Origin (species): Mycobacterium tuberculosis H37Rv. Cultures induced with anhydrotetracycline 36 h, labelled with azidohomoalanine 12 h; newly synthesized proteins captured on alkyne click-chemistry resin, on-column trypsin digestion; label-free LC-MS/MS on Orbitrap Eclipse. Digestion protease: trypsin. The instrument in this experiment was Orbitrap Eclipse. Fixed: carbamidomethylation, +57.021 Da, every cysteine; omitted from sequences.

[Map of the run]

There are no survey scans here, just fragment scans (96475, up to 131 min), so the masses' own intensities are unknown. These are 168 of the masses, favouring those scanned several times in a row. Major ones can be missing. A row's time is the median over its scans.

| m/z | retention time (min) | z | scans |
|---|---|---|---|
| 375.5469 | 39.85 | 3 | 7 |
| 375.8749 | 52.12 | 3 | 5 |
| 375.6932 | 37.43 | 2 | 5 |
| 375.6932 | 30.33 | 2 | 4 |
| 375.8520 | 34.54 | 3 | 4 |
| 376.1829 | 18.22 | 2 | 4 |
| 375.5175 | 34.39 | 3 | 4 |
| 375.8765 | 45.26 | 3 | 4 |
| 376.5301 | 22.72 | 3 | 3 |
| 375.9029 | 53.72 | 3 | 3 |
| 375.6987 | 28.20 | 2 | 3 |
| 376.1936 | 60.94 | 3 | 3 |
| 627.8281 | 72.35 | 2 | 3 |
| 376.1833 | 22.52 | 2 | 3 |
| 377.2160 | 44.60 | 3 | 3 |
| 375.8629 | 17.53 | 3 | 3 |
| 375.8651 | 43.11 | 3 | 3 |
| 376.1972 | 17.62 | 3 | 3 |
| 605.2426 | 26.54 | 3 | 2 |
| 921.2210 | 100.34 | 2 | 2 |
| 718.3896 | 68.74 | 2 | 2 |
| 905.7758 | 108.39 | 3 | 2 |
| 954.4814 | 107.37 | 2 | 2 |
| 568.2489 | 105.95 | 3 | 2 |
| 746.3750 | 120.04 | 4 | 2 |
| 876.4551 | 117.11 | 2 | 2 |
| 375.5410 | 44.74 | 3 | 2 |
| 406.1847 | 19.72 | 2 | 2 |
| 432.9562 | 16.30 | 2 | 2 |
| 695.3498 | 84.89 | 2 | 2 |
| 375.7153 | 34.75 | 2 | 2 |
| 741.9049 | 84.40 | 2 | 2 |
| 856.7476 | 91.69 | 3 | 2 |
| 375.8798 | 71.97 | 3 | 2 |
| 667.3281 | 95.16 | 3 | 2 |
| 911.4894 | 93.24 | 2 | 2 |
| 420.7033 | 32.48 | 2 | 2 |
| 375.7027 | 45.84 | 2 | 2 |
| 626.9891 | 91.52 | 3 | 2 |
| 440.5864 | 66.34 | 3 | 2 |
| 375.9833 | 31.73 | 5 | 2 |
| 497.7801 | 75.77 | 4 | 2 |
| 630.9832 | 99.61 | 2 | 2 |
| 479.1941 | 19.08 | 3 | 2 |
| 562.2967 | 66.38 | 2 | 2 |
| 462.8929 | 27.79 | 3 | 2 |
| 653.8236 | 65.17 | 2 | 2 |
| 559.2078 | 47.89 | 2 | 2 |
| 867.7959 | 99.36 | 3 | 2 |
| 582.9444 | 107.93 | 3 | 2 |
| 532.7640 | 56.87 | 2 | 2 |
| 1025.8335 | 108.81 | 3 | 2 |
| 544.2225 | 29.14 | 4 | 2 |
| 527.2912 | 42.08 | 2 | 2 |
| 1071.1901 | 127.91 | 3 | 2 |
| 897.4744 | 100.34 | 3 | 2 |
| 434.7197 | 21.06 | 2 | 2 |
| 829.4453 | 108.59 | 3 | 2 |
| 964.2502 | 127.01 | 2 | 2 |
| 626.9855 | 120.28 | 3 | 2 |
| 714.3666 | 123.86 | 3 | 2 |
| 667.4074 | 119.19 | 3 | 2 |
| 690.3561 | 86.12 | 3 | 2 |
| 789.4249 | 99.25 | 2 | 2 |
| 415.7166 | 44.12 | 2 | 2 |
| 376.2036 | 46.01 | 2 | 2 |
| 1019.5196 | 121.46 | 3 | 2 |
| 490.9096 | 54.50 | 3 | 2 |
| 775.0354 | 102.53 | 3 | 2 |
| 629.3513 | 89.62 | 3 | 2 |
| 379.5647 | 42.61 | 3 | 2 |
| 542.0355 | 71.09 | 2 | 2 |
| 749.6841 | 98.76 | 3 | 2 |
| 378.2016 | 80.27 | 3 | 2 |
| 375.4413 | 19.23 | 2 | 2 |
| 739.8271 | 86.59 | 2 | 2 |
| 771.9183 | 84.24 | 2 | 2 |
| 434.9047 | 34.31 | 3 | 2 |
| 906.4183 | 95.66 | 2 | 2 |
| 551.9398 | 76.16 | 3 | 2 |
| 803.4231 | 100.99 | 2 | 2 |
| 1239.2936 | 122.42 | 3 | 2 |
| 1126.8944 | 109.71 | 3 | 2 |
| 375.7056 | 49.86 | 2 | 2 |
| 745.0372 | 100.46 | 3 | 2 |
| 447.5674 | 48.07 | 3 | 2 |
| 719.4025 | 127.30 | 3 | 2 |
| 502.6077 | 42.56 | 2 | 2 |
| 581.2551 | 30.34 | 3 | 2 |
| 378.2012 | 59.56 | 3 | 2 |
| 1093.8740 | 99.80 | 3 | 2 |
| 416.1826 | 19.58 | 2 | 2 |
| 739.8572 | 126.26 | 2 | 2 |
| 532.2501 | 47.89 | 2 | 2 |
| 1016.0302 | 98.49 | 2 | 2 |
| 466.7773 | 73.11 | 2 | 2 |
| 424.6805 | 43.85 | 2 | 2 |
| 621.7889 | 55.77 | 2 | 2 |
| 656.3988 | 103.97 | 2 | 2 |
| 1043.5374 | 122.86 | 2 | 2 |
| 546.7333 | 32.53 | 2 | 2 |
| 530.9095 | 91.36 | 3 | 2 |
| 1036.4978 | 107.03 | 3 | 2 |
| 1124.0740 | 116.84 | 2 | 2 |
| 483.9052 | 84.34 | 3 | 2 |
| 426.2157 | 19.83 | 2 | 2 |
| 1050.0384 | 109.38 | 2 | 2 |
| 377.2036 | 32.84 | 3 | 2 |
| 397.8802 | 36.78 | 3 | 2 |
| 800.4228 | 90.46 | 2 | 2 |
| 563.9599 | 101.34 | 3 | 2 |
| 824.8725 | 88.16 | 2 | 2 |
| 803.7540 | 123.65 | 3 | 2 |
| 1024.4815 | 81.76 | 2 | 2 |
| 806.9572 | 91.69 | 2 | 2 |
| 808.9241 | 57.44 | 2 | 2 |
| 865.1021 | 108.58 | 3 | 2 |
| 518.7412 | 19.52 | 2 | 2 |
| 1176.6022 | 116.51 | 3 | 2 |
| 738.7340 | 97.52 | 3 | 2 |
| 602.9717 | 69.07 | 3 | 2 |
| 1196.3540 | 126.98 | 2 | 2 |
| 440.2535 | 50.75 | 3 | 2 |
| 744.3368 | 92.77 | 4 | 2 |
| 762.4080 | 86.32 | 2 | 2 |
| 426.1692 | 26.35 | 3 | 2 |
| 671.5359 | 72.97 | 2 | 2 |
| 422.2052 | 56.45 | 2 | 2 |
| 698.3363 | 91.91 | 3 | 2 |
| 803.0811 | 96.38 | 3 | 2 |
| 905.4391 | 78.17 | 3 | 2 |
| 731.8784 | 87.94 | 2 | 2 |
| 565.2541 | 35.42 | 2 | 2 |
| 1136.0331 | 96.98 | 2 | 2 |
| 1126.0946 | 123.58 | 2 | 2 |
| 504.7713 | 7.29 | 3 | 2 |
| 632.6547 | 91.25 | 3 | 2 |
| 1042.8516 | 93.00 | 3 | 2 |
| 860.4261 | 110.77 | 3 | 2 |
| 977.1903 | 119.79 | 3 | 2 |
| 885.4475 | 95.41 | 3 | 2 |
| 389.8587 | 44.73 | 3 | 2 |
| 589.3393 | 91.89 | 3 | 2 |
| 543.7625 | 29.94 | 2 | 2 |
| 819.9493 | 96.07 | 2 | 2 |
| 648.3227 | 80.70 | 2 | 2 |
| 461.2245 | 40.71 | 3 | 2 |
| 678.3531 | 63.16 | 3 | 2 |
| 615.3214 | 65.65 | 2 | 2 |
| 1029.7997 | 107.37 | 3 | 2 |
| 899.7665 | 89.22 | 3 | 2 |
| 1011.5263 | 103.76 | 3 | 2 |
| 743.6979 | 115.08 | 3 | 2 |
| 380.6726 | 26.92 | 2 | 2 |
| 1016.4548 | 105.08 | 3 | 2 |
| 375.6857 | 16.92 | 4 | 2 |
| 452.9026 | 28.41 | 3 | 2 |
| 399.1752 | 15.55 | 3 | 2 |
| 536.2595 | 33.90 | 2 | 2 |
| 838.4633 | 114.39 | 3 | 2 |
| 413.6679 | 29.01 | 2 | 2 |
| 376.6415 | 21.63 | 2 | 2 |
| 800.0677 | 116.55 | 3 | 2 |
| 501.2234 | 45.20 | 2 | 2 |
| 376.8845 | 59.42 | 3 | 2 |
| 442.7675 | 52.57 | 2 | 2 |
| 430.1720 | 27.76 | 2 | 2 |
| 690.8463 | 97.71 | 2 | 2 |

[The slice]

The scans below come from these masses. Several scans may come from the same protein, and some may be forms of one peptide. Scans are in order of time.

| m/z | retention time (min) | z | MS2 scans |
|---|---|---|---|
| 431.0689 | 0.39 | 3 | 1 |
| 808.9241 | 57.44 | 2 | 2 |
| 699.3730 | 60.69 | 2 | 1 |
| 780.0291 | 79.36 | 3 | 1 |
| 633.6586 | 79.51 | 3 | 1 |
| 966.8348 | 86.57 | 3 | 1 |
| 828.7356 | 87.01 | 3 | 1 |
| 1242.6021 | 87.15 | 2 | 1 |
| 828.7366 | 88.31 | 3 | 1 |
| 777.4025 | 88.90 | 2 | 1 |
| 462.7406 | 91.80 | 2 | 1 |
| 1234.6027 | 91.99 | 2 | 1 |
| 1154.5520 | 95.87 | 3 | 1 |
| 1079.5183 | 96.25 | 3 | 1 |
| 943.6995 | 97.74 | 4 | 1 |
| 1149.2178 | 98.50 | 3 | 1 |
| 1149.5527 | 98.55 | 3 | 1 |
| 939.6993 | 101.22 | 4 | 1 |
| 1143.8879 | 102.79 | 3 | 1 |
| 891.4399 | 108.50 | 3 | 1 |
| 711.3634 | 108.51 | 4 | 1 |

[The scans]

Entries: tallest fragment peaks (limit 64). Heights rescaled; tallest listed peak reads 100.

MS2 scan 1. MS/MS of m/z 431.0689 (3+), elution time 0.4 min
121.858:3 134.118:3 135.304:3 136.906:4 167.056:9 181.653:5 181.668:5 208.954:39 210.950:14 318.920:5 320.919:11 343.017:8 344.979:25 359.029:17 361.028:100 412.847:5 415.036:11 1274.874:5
Shortlist: unidentified

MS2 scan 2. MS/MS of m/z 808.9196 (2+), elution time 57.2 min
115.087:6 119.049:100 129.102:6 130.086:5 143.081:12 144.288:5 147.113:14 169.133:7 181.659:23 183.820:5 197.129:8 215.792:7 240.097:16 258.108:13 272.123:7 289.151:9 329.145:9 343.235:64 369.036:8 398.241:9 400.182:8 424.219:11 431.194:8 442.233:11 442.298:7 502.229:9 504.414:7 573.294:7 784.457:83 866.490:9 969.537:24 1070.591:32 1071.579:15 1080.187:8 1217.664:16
Shortlist:
1. AAEQFTGQPGSTVPVK (prob. 99%)
From: ATP synthase subunit beta (atpD, P9WPU5)
Assigned peaks: {"y1": 147.113, "y3": 343.235, "y4": 442.298, "y8": 784.457, "y10": 969.537, "y11": 1070.591, "y12": 1217.664, "b2": 143.081, "b3": 272.123, "b4": 400.182, "y1-H2O": 129.102, "y1-NH3": 130.086, "a2": 115.087, "int(VP-CO)": 169.133, "int(VP)": 197.129, "int(EQ-H2O)": 240.097, "int(EQ)": 258.108, "int(AEQ)": 329.145, "int(PGSTV)": 442.233}

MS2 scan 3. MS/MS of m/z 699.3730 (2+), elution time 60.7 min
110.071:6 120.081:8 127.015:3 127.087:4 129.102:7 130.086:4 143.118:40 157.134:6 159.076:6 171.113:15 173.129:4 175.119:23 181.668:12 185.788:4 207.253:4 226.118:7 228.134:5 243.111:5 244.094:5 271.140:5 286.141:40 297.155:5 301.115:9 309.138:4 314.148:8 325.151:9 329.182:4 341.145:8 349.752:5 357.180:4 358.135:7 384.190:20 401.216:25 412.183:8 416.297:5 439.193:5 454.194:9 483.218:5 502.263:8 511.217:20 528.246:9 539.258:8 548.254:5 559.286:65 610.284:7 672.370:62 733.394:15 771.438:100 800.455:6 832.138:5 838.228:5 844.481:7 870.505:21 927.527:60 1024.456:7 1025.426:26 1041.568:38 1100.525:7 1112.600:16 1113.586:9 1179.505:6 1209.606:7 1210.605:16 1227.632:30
Shortlist:
1. AVDANGVVLGTPER (prob. 99%)
From: 2-C-methyl-D-erythritol 4-phosphate cytidylyltransferase (ispD, P9WKG9)
Assigned peaks: {"y1": 175.119, "y3": 401.216, "y4": 502.263, "y5": 559.286, "y6": 672.370, "y7": 771.438, "y8": 870.505, "y9": 927.527, "y10": 1041.568, "y11": 1112.600, "y12": 1227.632, "b2": 171.113, "b3": 286.141, "b4": 357.180, "b6": 528.246, "y3-NH3": 384.190, "y12-NH3": 1210.605, "b5-NH3": 454.194, "b6-NH3": 511.217, "b7-NH3": 610.284, "a2": 143.118, "a4": 329.182, "int(GT)": 159.076, "int(ANG)": 243.111, "int(NGV)": 271.140, "int(DAN)": 301.115, "int(DANG)": 358.135}

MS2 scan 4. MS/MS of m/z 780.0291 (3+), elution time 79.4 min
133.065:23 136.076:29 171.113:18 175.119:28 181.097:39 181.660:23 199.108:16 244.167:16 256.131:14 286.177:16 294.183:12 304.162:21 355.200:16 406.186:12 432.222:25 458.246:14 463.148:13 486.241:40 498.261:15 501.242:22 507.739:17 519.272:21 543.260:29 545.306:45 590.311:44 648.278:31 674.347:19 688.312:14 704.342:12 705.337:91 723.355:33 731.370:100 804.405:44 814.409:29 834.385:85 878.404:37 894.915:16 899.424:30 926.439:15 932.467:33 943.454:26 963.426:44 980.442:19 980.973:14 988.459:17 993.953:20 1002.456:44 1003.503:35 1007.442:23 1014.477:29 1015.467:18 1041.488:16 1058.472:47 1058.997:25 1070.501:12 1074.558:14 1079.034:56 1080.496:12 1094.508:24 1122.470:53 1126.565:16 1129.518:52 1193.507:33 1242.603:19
Shortlist:
1. MPSAVGYQPTLADEM(ox)GELQER (prob. 99%)
From: ATP synthase subunit beta (atpD, P9WPU5)
Assigned peaks: {"y1": 175.119, "y2": 304.162, "y3": 432.222, "y4": 545.306, "y5": 674.347, "y6": 731.370, "y7": 878.404, "y8": 1007.442, "y9": 1122.470, "y10": 1193.507, "b5": 486.241, "b6": 543.260, "b8": 834.385, "y7-CH4SO": 814.409, "y8-CH4SO": 943.454, "y9-CH4SO": 1058.472, "y10-CH4SO": 1129.518, "y11-CH4SO": 1242.603, "b7-H2O": 688.312, "b10-H2O": 1014.477, "b10-NH3": 1015.467, "a5": 458.246, "int(PSA)": 256.131, "int(TLA)": 286.177, "int(PSAV)": 355.200, "int(ADEM(ox))": 463.148, "Imm-Y": 136.076}
Probable co-eluting peptide: RSEAGM(ox)VTDPVTCRPDNTLAQVDALCAR (4+), giving y3 406.186, b5 501.242, y4 519.272, y5 590.311, b6 648.278, y6 705.337, y7 804.405, y8 932.467, b9 963.426, y9 1003.503

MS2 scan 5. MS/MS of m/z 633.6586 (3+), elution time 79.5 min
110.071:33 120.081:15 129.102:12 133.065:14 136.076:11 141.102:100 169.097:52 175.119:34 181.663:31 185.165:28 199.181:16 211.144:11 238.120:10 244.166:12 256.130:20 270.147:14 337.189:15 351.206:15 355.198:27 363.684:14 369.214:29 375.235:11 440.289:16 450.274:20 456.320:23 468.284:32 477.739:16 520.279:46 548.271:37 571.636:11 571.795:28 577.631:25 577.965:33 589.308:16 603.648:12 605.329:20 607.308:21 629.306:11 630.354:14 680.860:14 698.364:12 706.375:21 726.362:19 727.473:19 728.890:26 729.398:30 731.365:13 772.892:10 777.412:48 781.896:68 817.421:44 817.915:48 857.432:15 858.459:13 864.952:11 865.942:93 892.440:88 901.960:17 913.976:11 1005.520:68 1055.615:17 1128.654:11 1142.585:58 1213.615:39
Shortlist:
1. PAPATTFAHLDATTELSR (prob. 99%)
From: ATP synthase subunit beta (atpD, P9WPU5)
Assigned peaks: {"y1": 175.119, "y3": 375.235, "y5": 605.329, "y6": 706.375, "y7": 777.412, "y8": 892.440, "y9": 1005.520, "y10": 1142.585, "y10²⁺": 571.795, "y11": 1213.615, "y11²⁺": 607.308, "y12²⁺": 680.860, "y13²⁺": 731.365, "y14²⁺": 781.896, "y15²⁺": 817.421, "y16²⁺": 865.942, "y16³⁺": 577.631, "b2": 169.097, "b4": 337.189, "y14-H2O²⁺": 772.892, "y16-NH3²⁺": 857.432, "a2": 141.102, "int(PAT)": 270.147, "Imm-H": 110.071, "Imm-F": 120.081, "y16³⁺+i": 577.965, "y15²⁺+i": 817.915}

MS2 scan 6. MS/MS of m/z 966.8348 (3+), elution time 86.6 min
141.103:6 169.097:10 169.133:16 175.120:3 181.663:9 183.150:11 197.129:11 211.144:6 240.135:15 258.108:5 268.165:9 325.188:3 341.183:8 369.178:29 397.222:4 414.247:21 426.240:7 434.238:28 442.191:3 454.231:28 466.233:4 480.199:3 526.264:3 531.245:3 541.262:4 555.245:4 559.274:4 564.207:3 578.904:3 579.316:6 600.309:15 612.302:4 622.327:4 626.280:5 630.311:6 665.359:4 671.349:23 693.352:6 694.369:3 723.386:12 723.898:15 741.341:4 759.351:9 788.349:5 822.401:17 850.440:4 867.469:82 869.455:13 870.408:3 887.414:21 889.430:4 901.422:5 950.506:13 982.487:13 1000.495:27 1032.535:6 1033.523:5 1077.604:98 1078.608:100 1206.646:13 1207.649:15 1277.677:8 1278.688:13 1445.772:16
Shortlist:
1. VATESAAEQIPVAGEPAAEPIPVAGEPAAR (prob. 90%)
From: Uncharacterized membrane protein ArfC (arfC, P9WJG5)
Assigned peaks: {"y1": 175.120, "y4": 414.247, "y6": 600.309, "y7": 671.349, "y9": 867.469, "y9²⁺": 434.238, "y11": 1077.604, "y12": 1206.646, "y13": 1277.677, "y15": 1445.772, "y15²⁺": 723.386, "b6": 559.274, "b7": 630.311, "b8": 759.351, "b9": 887.414, "b10": 1000.495, "y4-NH3": 397.222, "y5-NH3": 526.264, "y9-NH3": 850.440, "b6-H2O": 541.262, "b7-H2O": 612.302, "b8-H2O": 741.341, "b10-H2O": 982.487, "int(PA-CO)": 141.103, "int(PA)": 169.097, "int(PV-CO)": 169.133, "int(IP-CO)": 183.150, "int(PV)": 197.129, "int(IP)": 211.144, "int(PAA)": 240.135, "int(EQ)": 258.108, "int(PVA)": 268.165, "int(PVAG)": 325.188, "int(EPAA)": 369.178, "int(PVAGE)": 454.231, "int(PAAEP)": 466.233, "int(PAAEPI)": 579.316, "y11+i": 1078.608, "y12+i": 1207.649}

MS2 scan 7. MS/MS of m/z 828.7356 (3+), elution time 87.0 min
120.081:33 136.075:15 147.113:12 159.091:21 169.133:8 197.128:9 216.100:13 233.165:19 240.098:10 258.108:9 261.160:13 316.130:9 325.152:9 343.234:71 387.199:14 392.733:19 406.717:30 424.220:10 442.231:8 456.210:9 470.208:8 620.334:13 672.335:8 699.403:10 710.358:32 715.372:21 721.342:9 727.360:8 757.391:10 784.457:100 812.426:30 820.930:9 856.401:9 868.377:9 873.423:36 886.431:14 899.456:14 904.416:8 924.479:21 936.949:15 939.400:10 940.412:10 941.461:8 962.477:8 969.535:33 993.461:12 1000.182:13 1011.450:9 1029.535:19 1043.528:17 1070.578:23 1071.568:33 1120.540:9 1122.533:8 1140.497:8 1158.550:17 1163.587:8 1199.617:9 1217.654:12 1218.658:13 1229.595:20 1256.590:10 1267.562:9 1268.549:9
Relative to scan 2, this peptide measures about 867.36 Da heavier. Shared peaks include scan 2's y1, y3, y8, y10, y11 and y12. Moved by the same mass: that scan's b4 to 1267.562 (b11 here).
Shortlist:
1. FLSQNMM(ox)AAEQFTGQPGSTVPVK (prob. 80%)
2. FLSQNM(ox)MAAEQFTGQPGSTVPVK (prob. 10%)
From: ATP synthase subunit beta (atpD, P9WPU5)
Assigned peaks (first sequence): {"y1": 147.113, "y3": 343.234, "y8": 784.457, "y8²⁺": 392.733, "y10": 969.535, "y11": 1070.578, "y12": 1217.654, "b2": 261.160, "b6": 721.342, "b7": 868.377, "b8": 939.400, "b11": 1267.562, "y17-H2O²⁺": 873.423, "a2": 233.165, "int(PGSTV)": 442.231, "Imm-F": 120.081, "y12+i": 1218.658}
Probable co-eluting peptide: WELDGRPLSSDPVSRPVTSYTASPPDNTIR (4+), giving b2 316.130, y6 715.372, y7 812.426, y8 899.456, b11 1256.590

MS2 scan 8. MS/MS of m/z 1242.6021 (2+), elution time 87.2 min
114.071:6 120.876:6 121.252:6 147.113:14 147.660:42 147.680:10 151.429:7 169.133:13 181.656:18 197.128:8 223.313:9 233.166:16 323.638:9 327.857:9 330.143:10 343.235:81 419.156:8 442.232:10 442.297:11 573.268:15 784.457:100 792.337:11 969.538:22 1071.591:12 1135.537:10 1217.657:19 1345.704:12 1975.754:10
Compared with scan 2, the neutral mass is about 867.37 Da heavier. Recurring here: that scan's y1, y3, y8, y10 and y12.
Shortlist:
1. FLSQNMM(ox)AAEQFTGQPGSTVPVK (prob. 60%)
2. FLSQNM(ox)MAAEQFTGQPGSTVPVK (prob. 30%)
From: ATP synthase subunit beta (atpD, P9WPU5)
Assigned peaks (first sequence): {"y1": 147.113, "y3": 343.235, "y8": 784.457, "y10": 969.538, "y12": 1217.657, "y13": 1345.704, "b5-NH3": 573.268, "a2": 233.166, "int(VP-CO)": 169.133, "int(VP)": 197.128, "int(SQN)": 330.143, "int(PGSTV)": 442.232}

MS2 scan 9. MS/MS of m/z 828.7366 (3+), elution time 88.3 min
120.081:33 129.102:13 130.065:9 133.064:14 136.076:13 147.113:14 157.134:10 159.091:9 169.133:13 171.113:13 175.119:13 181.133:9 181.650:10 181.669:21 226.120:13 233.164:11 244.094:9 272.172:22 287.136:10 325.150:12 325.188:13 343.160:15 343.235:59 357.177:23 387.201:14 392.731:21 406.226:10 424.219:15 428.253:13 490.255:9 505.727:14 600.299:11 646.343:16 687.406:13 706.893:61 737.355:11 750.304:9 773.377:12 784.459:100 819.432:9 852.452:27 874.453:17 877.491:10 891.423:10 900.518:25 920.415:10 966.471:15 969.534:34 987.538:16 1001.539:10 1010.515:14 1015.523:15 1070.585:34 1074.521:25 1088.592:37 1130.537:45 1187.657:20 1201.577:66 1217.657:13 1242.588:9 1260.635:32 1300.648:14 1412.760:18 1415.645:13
Shortlist:
1. FLSQNM(ox)MAAEQFTGQPGSTVPVK (prob. 45%)
2. FLSQNMM(ox)AAEQFTGQPGSTVPVK (prob. 45%)
From: ATP synthase subunit beta (atpD, P9WPU5)
Assigned peaks (first sequence): {"y1": 147.113, "y3": 343.235, "y7": 687.406, "y8": 784.459, "y8²⁺": 392.731, "y10": 969.534, "y11": 1070.585, "y12": 1217.657, "y1-H2O": 129.102, "a2": 233.164, "int(TGQ)": 287.136, "int(PGST)": 343.160, "Imm-F": 120.081}

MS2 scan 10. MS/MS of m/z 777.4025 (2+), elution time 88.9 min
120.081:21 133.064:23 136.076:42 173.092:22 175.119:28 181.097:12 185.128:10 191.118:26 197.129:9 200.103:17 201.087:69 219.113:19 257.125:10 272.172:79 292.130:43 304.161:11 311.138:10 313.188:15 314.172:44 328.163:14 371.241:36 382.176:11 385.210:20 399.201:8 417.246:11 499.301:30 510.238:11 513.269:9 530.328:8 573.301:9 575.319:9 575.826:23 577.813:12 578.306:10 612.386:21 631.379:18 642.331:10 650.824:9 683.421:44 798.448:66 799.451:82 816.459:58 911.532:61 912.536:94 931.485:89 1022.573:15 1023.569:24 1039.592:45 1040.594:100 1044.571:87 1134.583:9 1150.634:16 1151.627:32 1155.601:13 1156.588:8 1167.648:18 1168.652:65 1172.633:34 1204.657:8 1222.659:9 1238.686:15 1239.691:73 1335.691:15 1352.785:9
Shortlist:
1. AFYQLDGQTLIER (prob. 99%)
From: 2-C-methyl-D-erythritol 4-phosphate cytidylyltransferase (ispD, P9WKG9)
Assigned peaks: {"y1": 175.119, "y2": 304.161, "y3": 417.246, "y4": 530.328, "y5": 631.379, "y7": 816.459, "y8": 931.485, "y9": 1044.571, "y10": 1172.633, "y11": 1335.691, "b2": 219.113, "b3": 382.176, "b4": 510.238, "y7-H2O": 798.448, "y10-NH3": 1155.601, "y10-H2O²⁺": 577.813, "y10-NH3²⁺": 578.306, "a2": 191.118, "Imm-F": 120.081, "Imm-Y": 136.076}
Probable co-eluting peptide: AEIAQQLDALQVPR (2+), giving b2 201.087, y2 272.172, b3 314.172, y3 371.241, b4 385.210, y4 499.301, b5 513.269, y5 612.386, y6 683.421, y8 911.532, y9 1039.592, y10 1167.648, y11 1238.686

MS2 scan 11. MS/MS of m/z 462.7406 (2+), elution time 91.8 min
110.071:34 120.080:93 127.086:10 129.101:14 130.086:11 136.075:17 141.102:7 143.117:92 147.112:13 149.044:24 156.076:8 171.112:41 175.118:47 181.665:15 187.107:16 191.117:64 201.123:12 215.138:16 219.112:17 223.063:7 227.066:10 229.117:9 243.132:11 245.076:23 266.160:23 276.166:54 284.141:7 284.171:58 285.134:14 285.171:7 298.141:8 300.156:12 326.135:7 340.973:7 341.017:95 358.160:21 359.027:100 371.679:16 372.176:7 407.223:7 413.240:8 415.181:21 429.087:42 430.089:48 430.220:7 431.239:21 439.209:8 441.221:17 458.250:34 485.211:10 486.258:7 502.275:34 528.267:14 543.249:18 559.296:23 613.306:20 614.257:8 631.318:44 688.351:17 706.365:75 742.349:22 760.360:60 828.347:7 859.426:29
Shortlist:
1. AFFTPWR (prob. 55%)
2. none of these (prob. 45%)
From: Uncharacterized membrane protein ArfC (arfC, P9WJG5), if the peptide is right
Assigned peaks: {"y1": 175.118, "y3": 458.250, "y4": 559.296, "y5": 706.365, "b2": 219.112, "y3-NH3": 441.221, "y5-H2O": 688.351, "a2": 191.117, "Imm-F": 120.080}
Probable co-eluting peptide: IGLEDVEEAFHK (3+), giving y1 147.112, b2 171.112, y2 284.171, b4 413.240, y3 431.239, y4 502.275, b5 528.267, y5 631.318, y6 760.360, y7 859.426

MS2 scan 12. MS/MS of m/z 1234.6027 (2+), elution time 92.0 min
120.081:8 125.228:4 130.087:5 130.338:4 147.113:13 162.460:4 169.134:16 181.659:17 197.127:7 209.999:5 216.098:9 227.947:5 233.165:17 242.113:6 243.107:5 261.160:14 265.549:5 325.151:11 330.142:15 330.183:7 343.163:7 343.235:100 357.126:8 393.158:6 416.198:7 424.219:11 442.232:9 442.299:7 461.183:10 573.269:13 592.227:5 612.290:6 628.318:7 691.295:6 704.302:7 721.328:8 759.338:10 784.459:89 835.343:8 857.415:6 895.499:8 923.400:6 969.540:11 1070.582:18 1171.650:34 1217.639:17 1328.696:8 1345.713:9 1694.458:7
Against scan 2, this peptide measures about 851.37 Da heavier. The peaks in common include scan 2's y1, y3, y4, y8, y10, y11 and y12.
Shortlist:
1. FLSQNMMAAEQFTGQPGSTVPVK (prob. 99%)
From: ATP synthase subunit beta (atpD, P9WPU5)
Assigned peaks: {"y1": 147.113, "y3": 343.235, "y4": 442.299, "y8": 784.459, "y10": 969.540, "y11": 1070.582, "y12": 1217.639, "y13": 1345.713, "b2": 261.160, "b6": 721.328, "b8": 923.400, "y1-NH3": 130.087, "y9-NH3": 895.499, "y13-NH3": 1328.696, "b3-H2O": 330.183, "b5-NH3": 573.269, "b6-NH3": 704.302, "b7-NH3": 835.343, "a2": 233.165, "int(VP-CO)": 169.134, "int(VP)": 197.127, "int(SQ)": 216.098, "int(PGS)": 242.113, "int(QN)": 243.107, "int(SQN)": 330.142, "int(PGST)": 343.163, "int(PGSTV)": 442.232, "int(SQNM)": 461.183, "Imm-F": 120.081}

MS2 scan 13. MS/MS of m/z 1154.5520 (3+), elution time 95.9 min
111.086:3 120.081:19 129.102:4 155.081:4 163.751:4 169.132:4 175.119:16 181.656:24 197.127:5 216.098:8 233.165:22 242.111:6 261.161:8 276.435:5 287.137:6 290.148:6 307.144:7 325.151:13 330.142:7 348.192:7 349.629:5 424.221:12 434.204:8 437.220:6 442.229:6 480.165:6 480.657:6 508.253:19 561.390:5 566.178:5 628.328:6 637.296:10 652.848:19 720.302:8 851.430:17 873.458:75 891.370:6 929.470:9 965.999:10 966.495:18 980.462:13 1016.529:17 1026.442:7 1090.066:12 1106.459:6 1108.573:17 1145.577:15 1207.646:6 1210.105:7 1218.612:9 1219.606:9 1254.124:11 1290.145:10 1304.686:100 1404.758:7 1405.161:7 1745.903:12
Shortlist:
1. FLSQNM(ox)M(ox)AAEQFTGQPGSTVPVKETIEAFDR (prob. 99%)
From: ATP synthase subunit beta (atpD, P9WPU5)
Assigned peaks: {"y1": 175.119, "y2": 290.148, "y3": 437.220, "y4": 508.253, "y5": 637.296, "y7": 851.430, "y8": 980.462, "y9": 1108.573, "y10": 1207.646, "y11": 1304.686, "y11²⁺": 652.848, "y16": 1745.903, "y16²⁺": 873.458, "y18²⁺": 965.999, "y19²⁺": 1016.529, "y20²⁺": 1090.066, "y22²⁺": 1218.612, "y23²⁺": 1254.124, "b2": 261.161, "b3": 348.192, "b9": 1026.442, "y21-NH3²⁺": 1145.577, "y22-NH3²⁺": 1210.105, "b6-NH3": 720.302, "a2": 233.165, "int(PG)": 155.081, "int(SQ)": 216.098, "int(TGQ)": 287.137, "int(SQN)": 330.142, "int(QFTG)": 434.204, "int(PGSTV)": 442.229, "Imm-F": 120.081, "y18²⁺+i": 966.495}

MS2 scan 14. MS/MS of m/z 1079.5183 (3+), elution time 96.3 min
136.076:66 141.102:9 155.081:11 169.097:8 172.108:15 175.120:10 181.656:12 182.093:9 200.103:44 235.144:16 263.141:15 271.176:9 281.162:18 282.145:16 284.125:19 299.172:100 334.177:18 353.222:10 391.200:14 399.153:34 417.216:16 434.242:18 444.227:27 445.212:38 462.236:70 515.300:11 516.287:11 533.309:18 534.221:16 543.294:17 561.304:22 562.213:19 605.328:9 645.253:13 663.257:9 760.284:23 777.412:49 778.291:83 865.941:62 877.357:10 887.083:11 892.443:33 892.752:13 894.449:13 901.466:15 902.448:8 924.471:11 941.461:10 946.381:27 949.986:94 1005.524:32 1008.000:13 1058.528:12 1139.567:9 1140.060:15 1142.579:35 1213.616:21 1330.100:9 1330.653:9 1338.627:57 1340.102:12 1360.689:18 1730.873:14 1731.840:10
Relative to scan 5, the neutral mass is about 1337.58 Da heavier. Shared peaks include scan 5's y1, y5, y7, y8, y9, y10, y11 and y16²⁺.
Shortlist:
1. QAVYVPADDYTDPAPATTFAHLDATTELSR (prob. 99%)
From: ATP synthase subunit beta (atpD, P9WPU5)
Assigned peaks: {"y1": 175.120, "y5": 605.328, "y7": 777.412, "y8": 892.443, "y9": 1005.524, "y10": 1142.579, "y11": 1213.616, "y12": 1360.689, "y16": 1730.873, "y16²⁺": 865.941, "y17²⁺": 901.466, "y18²⁺": 949.986, "y25²⁺": 1338.627, "b2": 200.103, "b3": 299.172, "b4": 462.236, "b5": 561.304, "b2-H2O": 182.093, "b3-H2O": 281.162, "b3-NH3": 282.145, "b4-H2O": 444.227, "b4-NH3": 445.212, "b5-H2O": 543.294, "a2": 172.108, "a3": 271.176, "a4": 434.242, "a5": 533.309, "int(PA-CO)": 141.102, "int(PA)": 169.097, "int(VY-CO)": 235.144, "int(VY)": 263.141, "int(PAD)": 284.125, "int(AVY)": 334.177, "int(PADD)": 399.153, "int(PADDY)": 562.213, "Imm-Y": 136.076}

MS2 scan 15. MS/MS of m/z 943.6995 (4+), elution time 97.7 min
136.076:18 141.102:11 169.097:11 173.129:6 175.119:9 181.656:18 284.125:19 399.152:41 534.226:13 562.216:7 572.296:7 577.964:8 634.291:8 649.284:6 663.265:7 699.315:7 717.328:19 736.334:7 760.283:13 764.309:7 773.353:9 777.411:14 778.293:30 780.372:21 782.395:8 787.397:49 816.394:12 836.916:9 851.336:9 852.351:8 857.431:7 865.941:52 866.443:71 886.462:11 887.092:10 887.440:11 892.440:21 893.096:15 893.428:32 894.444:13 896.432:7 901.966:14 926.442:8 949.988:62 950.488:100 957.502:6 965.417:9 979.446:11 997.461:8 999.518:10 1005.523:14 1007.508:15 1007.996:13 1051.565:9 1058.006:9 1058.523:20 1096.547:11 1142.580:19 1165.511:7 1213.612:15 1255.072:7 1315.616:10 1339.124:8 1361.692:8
Compared with scan 14, the neutral mass is about 535.24 Da heavier. Recurring here: that scan's y1, y7, y8, y9, y10, y11, y16²⁺ and y18²⁺. Shifted by that mass: scan 14's b4 to 997.461 (b9 here), b5 to 1096.547 (b10 here).
Shortlist:
1. SITSM(ox)QAVYVPADDYTDPAPATTFAHLDATTELSR (prob. 90%)
From: ATP synthase subunit beta (atpD, P9WPU5)
Assigned peaks: {"y1": 175.119, "y7": 777.411, "y8": 892.440, "y9": 1005.523, "y10": 1142.580, "y11": 1213.612, "y16²⁺": 865.941, "y18²⁺": 949.988, "y19²⁺": 1007.508, "y20²⁺": 1058.006, "b9": 997.461, "b10": 1096.547, "y16-NH3²⁺": 857.431, "b7-H2O": 717.328, "b8-H2O": 816.394, "b9-H2O": 979.446, "a2": 173.129, "int(PAD)": 284.125, "int(PADD)": 399.152, "int(PADDY)": 562.216, "int(PADDYT)": 663.265, "Imm-Y": 136.076, "y16²⁺+i": 866.443, "y18²⁺+i": 950.488}

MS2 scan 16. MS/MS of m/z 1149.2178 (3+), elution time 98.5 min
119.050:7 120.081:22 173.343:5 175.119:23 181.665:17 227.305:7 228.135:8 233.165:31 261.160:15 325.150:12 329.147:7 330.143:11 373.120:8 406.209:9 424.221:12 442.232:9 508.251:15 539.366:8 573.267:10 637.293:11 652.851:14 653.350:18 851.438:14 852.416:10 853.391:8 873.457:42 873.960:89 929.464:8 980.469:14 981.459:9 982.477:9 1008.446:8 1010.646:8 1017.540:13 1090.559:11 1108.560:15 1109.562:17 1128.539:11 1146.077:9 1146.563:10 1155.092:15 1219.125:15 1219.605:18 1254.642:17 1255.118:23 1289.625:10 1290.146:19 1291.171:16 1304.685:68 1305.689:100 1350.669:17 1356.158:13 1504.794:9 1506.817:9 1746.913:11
Compared with scan 13, the neutral mass is about 16.00 Da lighter. The peaks in common include scan 13's y1, y4, y5, y8, y9, y11, y11²⁺ and y16²⁺.
Shortlist:
1. FLSQNMM(ox)AAEQFTGQPGSTVPVKETIEAFDR (prob. 60%)
2. FLSQNM(ox)MAAEQFTGQPGSTVPVKETIEAFDR (prob. 30%)
From: ATP synthase subunit beta (atpD, P9WPU5)
Assigned peaks (first sequence): {"y1": 175.119, "y4": 508.251, "y5": 637.293, "y8": 980.469, "y9": 1108.560, "y11": 1304.685, "y11²⁺": 652.851, "y13": 1504.794, "y16²⁺": 873.457, "b2": 261.160, "y9-H2O": 1090.559, "b5-NH3": 573.267, "a2": 233.165, "int(AEQ)": 329.147, "int(SQN)": 330.143, "int(PGSTV)": 442.232, "Imm-F": 120.081, "y11²⁺+i": 653.350, "y9+i": 1109.562, "y11+i": 1305.689}

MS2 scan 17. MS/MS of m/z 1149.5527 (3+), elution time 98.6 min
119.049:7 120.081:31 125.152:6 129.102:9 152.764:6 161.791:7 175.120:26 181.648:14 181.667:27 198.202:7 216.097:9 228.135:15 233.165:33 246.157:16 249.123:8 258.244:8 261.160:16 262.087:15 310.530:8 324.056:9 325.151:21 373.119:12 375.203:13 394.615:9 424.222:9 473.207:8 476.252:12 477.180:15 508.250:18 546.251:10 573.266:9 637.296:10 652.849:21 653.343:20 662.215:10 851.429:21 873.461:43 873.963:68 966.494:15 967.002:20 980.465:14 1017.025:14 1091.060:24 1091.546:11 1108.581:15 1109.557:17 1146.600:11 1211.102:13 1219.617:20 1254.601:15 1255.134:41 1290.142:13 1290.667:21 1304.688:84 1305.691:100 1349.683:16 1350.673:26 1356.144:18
Compared with scan 13, this peptide measures about 15.00 Da lighter. The peaks in common include scan 13's y1, y4, y5, y7, y8, y11, y11²⁺ and y16²⁺.
Shortlist:
1. FLSQNMM(ox)AAEQFTGQ(deam)PGSTVPVKETIEAFDR (prob. 55%)
2. FLSQNM(ox)MAAEQFTGQ(deam)PGSTVPVKETIEAFDR (prob. 30%)
3. none of these (prob. 15%)
From: ATP synthase subunit beta (atpD, P9WPU5)
Assigned peaks (first sequence): {"y1": 175.120, "y4": 508.250, "y5": 637.296, "y7": 851.429, "y8": 980.465, "y11": 1304.688, "y11²⁺": 652.849, "y16²⁺": 873.461, "y18²⁺": 966.494, "y19²⁺": 1017.025, "y24²⁺": 1290.142, "b2": 261.160, "b4": 476.252, "y9-NH3": 1091.546, "b5-NH3": 573.266, "a2": 233.165, "Imm-F": 120.081, "y16²⁺+i": 873.963, "y18²⁺+i": 967.002, "y11+i": 1305.691}

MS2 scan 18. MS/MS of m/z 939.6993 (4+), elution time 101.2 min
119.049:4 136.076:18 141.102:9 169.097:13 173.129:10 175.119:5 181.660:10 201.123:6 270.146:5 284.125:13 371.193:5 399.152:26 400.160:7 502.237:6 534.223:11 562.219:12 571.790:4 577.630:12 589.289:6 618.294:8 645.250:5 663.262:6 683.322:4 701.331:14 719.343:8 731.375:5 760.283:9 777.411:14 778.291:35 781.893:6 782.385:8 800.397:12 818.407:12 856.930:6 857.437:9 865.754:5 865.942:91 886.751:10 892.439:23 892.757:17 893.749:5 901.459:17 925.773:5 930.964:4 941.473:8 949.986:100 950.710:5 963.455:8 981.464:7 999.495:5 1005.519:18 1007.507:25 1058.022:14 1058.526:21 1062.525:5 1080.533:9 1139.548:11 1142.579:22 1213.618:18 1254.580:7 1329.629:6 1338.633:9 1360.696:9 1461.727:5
Compared with scan 15, this peptide measures about 16.00 Da lighter. Recurring here: that scan's y8, y9, y10, y11, y16²⁺, y18²⁺, y19²⁺ and y20²⁺. Shifted by that mass: scan 15's b9 to 981.464, b10 to 1080.533.
Shortlist:
1. SITSMQAVYVPADDYTDPAPATTFAHLDATTELSR (prob. 99%)
From: ATP synthase subunit beta (atpD, P9WPU5)
Assigned peaks: {"y1": 175.119, "y7": 777.411, "y8": 892.439, "y9": 1005.519, "y10": 1142.579, "y10²⁺": 571.790, "y11": 1213.618, "y12": 1360.696, "y13": 1461.727, "y13²⁺": 731.375, "y14²⁺": 781.893, "y16²⁺": 865.942, "y16³⁺": 577.630, "y17²⁺": 901.459, "y18²⁺": 949.986, "y19²⁺": 1007.507, "y20²⁺": 1058.022, "y21²⁺": 1139.548, "y23²⁺": 1254.580, "y25²⁺": 1338.633, "y25³⁺": 892.757, "y26³⁺": 925.773, "b2": 201.123, "b7": 719.343, "b8": 818.407, "b9": 981.464, "b10": 1080.533, "y16-H2O²⁺": 856.930, "y16-NH3²⁺": 857.437, "y18-NH3²⁺": 941.473, "y25-H2O²⁺": 1329.629, "b4-H2O": 371.193, "b5-H2O": 502.237, "b7-H2O": 701.331, "b8-H2O": 800.397, "b9-H2O": 963.455, "b10-H2O": 1062.525, "a2": 173.129, "int(PA-CO)": 141.102, "int(PA)": 169.097, "int(PAT)": 270.146, "int(PAD)": 284.125, "int(PADD)": 399.152, "int(PADDY)": 562.219, "int(PADDYT)": 663.262, "Imm-Y": 136.076, "y20²⁺+i": 1058.526}

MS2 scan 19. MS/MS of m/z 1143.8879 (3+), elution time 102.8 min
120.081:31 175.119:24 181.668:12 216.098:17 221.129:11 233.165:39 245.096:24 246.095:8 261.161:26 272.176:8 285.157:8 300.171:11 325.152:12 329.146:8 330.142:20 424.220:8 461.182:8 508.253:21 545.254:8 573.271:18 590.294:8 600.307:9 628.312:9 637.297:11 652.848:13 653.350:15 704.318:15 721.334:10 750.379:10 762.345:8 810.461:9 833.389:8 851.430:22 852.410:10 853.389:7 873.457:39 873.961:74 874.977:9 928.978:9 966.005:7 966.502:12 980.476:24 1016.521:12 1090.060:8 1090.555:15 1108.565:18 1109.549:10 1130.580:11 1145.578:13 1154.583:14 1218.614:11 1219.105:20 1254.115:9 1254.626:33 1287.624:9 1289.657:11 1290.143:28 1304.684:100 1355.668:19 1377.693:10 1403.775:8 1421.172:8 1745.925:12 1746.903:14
Compared with scan 13, this peptide measures about 31.99 Da lighter. The peaks in common include scan 13's y11²⁺, y16, y16²⁺, y18²⁺, y19²⁺, y20²⁺, y22²⁺ and y23²⁺.
Shortlist:
1. FLSQNMMAAEQFTGQPGSTVPVKETIEAFDR (prob. 99%)
From: ATP synthase subunit beta (atpD, P9WPU5)
Assigned peaks: {"y1": 175.119, "y4": 508.253, "y5": 637.297, "y6": 750.379, "y7": 851.430, "y8": 980.476, "y9": 1108.565, "y11": 1304.684, "y11²⁺": 652.848, "y12": 1403.775, "y16": 1745.925, "y16²⁺": 873.457, "y18²⁺": 966.005, "y19²⁺": 1016.521, "y20²⁺": 1090.060, "y22²⁺": 1218.614, "y23²⁺": 1254.115, "y24²⁺": 1289.657, "b2": 261.161, "b5": 590.294, "b6": 721.334, "b24²⁺": 1290.143, "y9-H2O": 1090.555, "y17-NH3²⁺": 928.978, "y21-NH3²⁺": 1145.578, "b5-NH3": 573.271, "b6-NH3": 704.318, "a2": 233.165, "int(SQ)": 216.098, "int(AEQ)": 329.146, "int(SQN)": 330.142, "int(SQNM)": 461.182, "Imm-F": 120.081, "y11²⁺+i": 653.350, "y16²⁺+i": 873.961, "y18²⁺+i": 966.502, "y22²⁺+i": 1219.105}

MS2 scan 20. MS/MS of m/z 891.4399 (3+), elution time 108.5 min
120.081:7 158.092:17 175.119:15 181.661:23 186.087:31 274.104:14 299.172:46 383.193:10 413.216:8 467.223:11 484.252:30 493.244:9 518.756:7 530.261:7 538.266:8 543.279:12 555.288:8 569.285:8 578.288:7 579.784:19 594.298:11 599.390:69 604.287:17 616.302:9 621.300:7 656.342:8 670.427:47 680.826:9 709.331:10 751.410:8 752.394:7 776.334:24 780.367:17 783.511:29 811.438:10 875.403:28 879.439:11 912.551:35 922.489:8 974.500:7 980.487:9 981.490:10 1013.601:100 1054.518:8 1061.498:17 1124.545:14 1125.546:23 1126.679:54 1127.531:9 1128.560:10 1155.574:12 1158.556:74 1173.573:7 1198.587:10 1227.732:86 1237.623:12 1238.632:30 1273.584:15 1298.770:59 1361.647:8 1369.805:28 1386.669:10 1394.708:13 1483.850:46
Shortlist:
1. FPAVDPLASSSTILDPSVVGDEHYR (prob. 90%)
From: ATP synthase subunit beta (atpD, P9WPU5)
Assigned peaks: {"y1": 175.119, "y4": 604.287, "y6": 776.334, "y7": 875.403, "y9": 1061.498, "y10": 1158.556, "y10²⁺": 579.784, "y11": 1273.584, "y12": 1386.669, "b5": 530.261, "b8": 811.438, "b12": 1173.573, "y1-NH3": 158.092, "b11-H2O": 1054.518, "b12-H2O": 1155.574, "int(PAVD)": 383.193, "int(PLASSS)": 543.279, "Imm-F": 120.081}

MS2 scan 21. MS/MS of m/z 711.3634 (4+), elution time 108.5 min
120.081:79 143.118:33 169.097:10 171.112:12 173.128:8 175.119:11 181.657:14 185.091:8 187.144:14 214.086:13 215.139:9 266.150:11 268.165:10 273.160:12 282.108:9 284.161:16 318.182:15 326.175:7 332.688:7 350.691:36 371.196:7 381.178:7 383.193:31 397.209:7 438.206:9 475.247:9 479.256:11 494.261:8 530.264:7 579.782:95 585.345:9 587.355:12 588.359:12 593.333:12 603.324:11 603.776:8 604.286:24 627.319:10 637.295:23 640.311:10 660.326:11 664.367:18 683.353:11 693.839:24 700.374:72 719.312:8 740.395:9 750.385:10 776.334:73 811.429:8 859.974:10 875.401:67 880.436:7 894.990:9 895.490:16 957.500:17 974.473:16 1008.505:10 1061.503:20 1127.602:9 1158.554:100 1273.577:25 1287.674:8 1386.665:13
Against scan 20, this peptide measures about 170.13 Da heavier. Shared peaks include scan 20's y4, y6, y7, y9, y10, y10²⁺, y11 and y12. Moved by the same mass: scan 20's b5 to 700.374 (b7 here).
Shortlist:
1. GIFPAVDPLASSSTILDPSVVGDEHYR (prob. 99%)
From: ATP synthase subunit beta (atpD, P9WPU5)
Assigned peaks: {"y1": 175.119, "y3": 475.247, "y4": 604.286, "y5": 719.312, "y6": 776.334, "y7": 875.401, "y7²⁺": 438.206, "y8": 974.473, "y9": 1061.503, "y10": 1158.554, "y10²⁺": 579.782, "y11": 1273.577, "y11²⁺": 637.295, "y12": 1386.665, "y12²⁺": 693.839, "y13²⁺": 750.385, "b2": 171.112, "b3": 318.182, "b6": 585.345, "b7": 700.374, "a2": 143.118, "int(PA)": 169.097, "int(PS)": 185.091, "int(TI-CO)": 187.144, "int(TI)": 215.139, "int(PSV-H2O)": 266.150, "int(PAV)": 268.165, "int(PSV)": 284.161, "int(VVGD)": 371.196, "int(PAVD)": 383.193, "int(DPLA)": 397.209, "int(PAVDPL)": 593.333, "Imm-F": 120.081}

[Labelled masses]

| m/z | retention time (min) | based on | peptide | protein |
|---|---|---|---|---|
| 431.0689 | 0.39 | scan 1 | unknown | - |
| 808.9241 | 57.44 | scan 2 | AAEQFTGQPGSTVPVK | atpD |
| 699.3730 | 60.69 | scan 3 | AVDANGVVLGTPER | ispD |
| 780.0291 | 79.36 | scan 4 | MPSAVGYQPTLADEM(ox)GELQER | atpD |
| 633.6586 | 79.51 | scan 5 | PAPATTFAHLDATTELSR | atpD |
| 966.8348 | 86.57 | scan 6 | VATESAAEQIPVAGEPAAEPIPVAGEPAAR | arfC |
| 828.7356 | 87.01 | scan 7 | FLSQNMM(ox)AAEQFTGQPGSTVPVK (site uncertain) | atpD |
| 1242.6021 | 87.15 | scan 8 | FLSQNMM(ox)AAEQFTGQPGSTVPVK (site uncertain) | atpD |
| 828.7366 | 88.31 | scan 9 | FLSQNM(ox)MAAEQFTGQPGSTVPVK (site uncertain) | atpD |
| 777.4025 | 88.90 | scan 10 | AFYQLDGQTLIER | ispD |
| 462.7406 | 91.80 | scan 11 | AFFTPWR (uncertain) | arfC, if the peptide is right |
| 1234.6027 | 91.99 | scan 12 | FLSQNMMAAEQFTGQPGSTVPVK | atpD |
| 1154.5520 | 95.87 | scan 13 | FLSQNM(ox)M(ox)AAEQFTGQPGSTVPVKETIEAFDR | atpD |
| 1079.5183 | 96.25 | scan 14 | QAVYVPADDYTDPAPATTFAHLDATTELSR | atpD |
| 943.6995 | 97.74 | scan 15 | SITSM(ox)QAVYVPADDYTDPAPATTFAHLDATTELSR | atpD |
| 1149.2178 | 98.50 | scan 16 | FLSQNMM(ox)AAEQFTGQPGSTVPVKETIEAFDR (site uncertain) | atpD |
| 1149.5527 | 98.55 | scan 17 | FLSQNMM(ox)AAEQFTGQ(deam)PGSTVPVKETIEAFDR (site uncertain) | atpD |
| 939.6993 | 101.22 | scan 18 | SITSMQAVYVPADDYTDPAPATTFAHLDATTELSR | atpD |
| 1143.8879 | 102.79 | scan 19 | FLSQNMMAAEQFTGQPGSTVPVKETIEAFDR | atpD |
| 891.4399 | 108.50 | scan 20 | FPAVDPLASSSTILDPSVVGDEHYR | atpD |
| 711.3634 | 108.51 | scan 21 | GIFPAVDPLASSSTILDPSVVGDEHYR | atpD |

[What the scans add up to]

- Scans 2, 4, 5, 7, 8, 9, 12, 13, 14, 15, 16, 17, 18, 19, 20 and 21: 9 peptides of ATP synthase subunit beta (atpD, P9WPU5). These scans cover residues 284-304, 312-346, 352-378 and 422-452 of its 486 residues.
- Scans 3 and 10: 2 peptides of 2-C-methyl-D-erythritol 4-phosphate cytidylyltransferase (ispD, P9WKG9). These scans cover residues 28-40 and 144-157 of its 231 residues.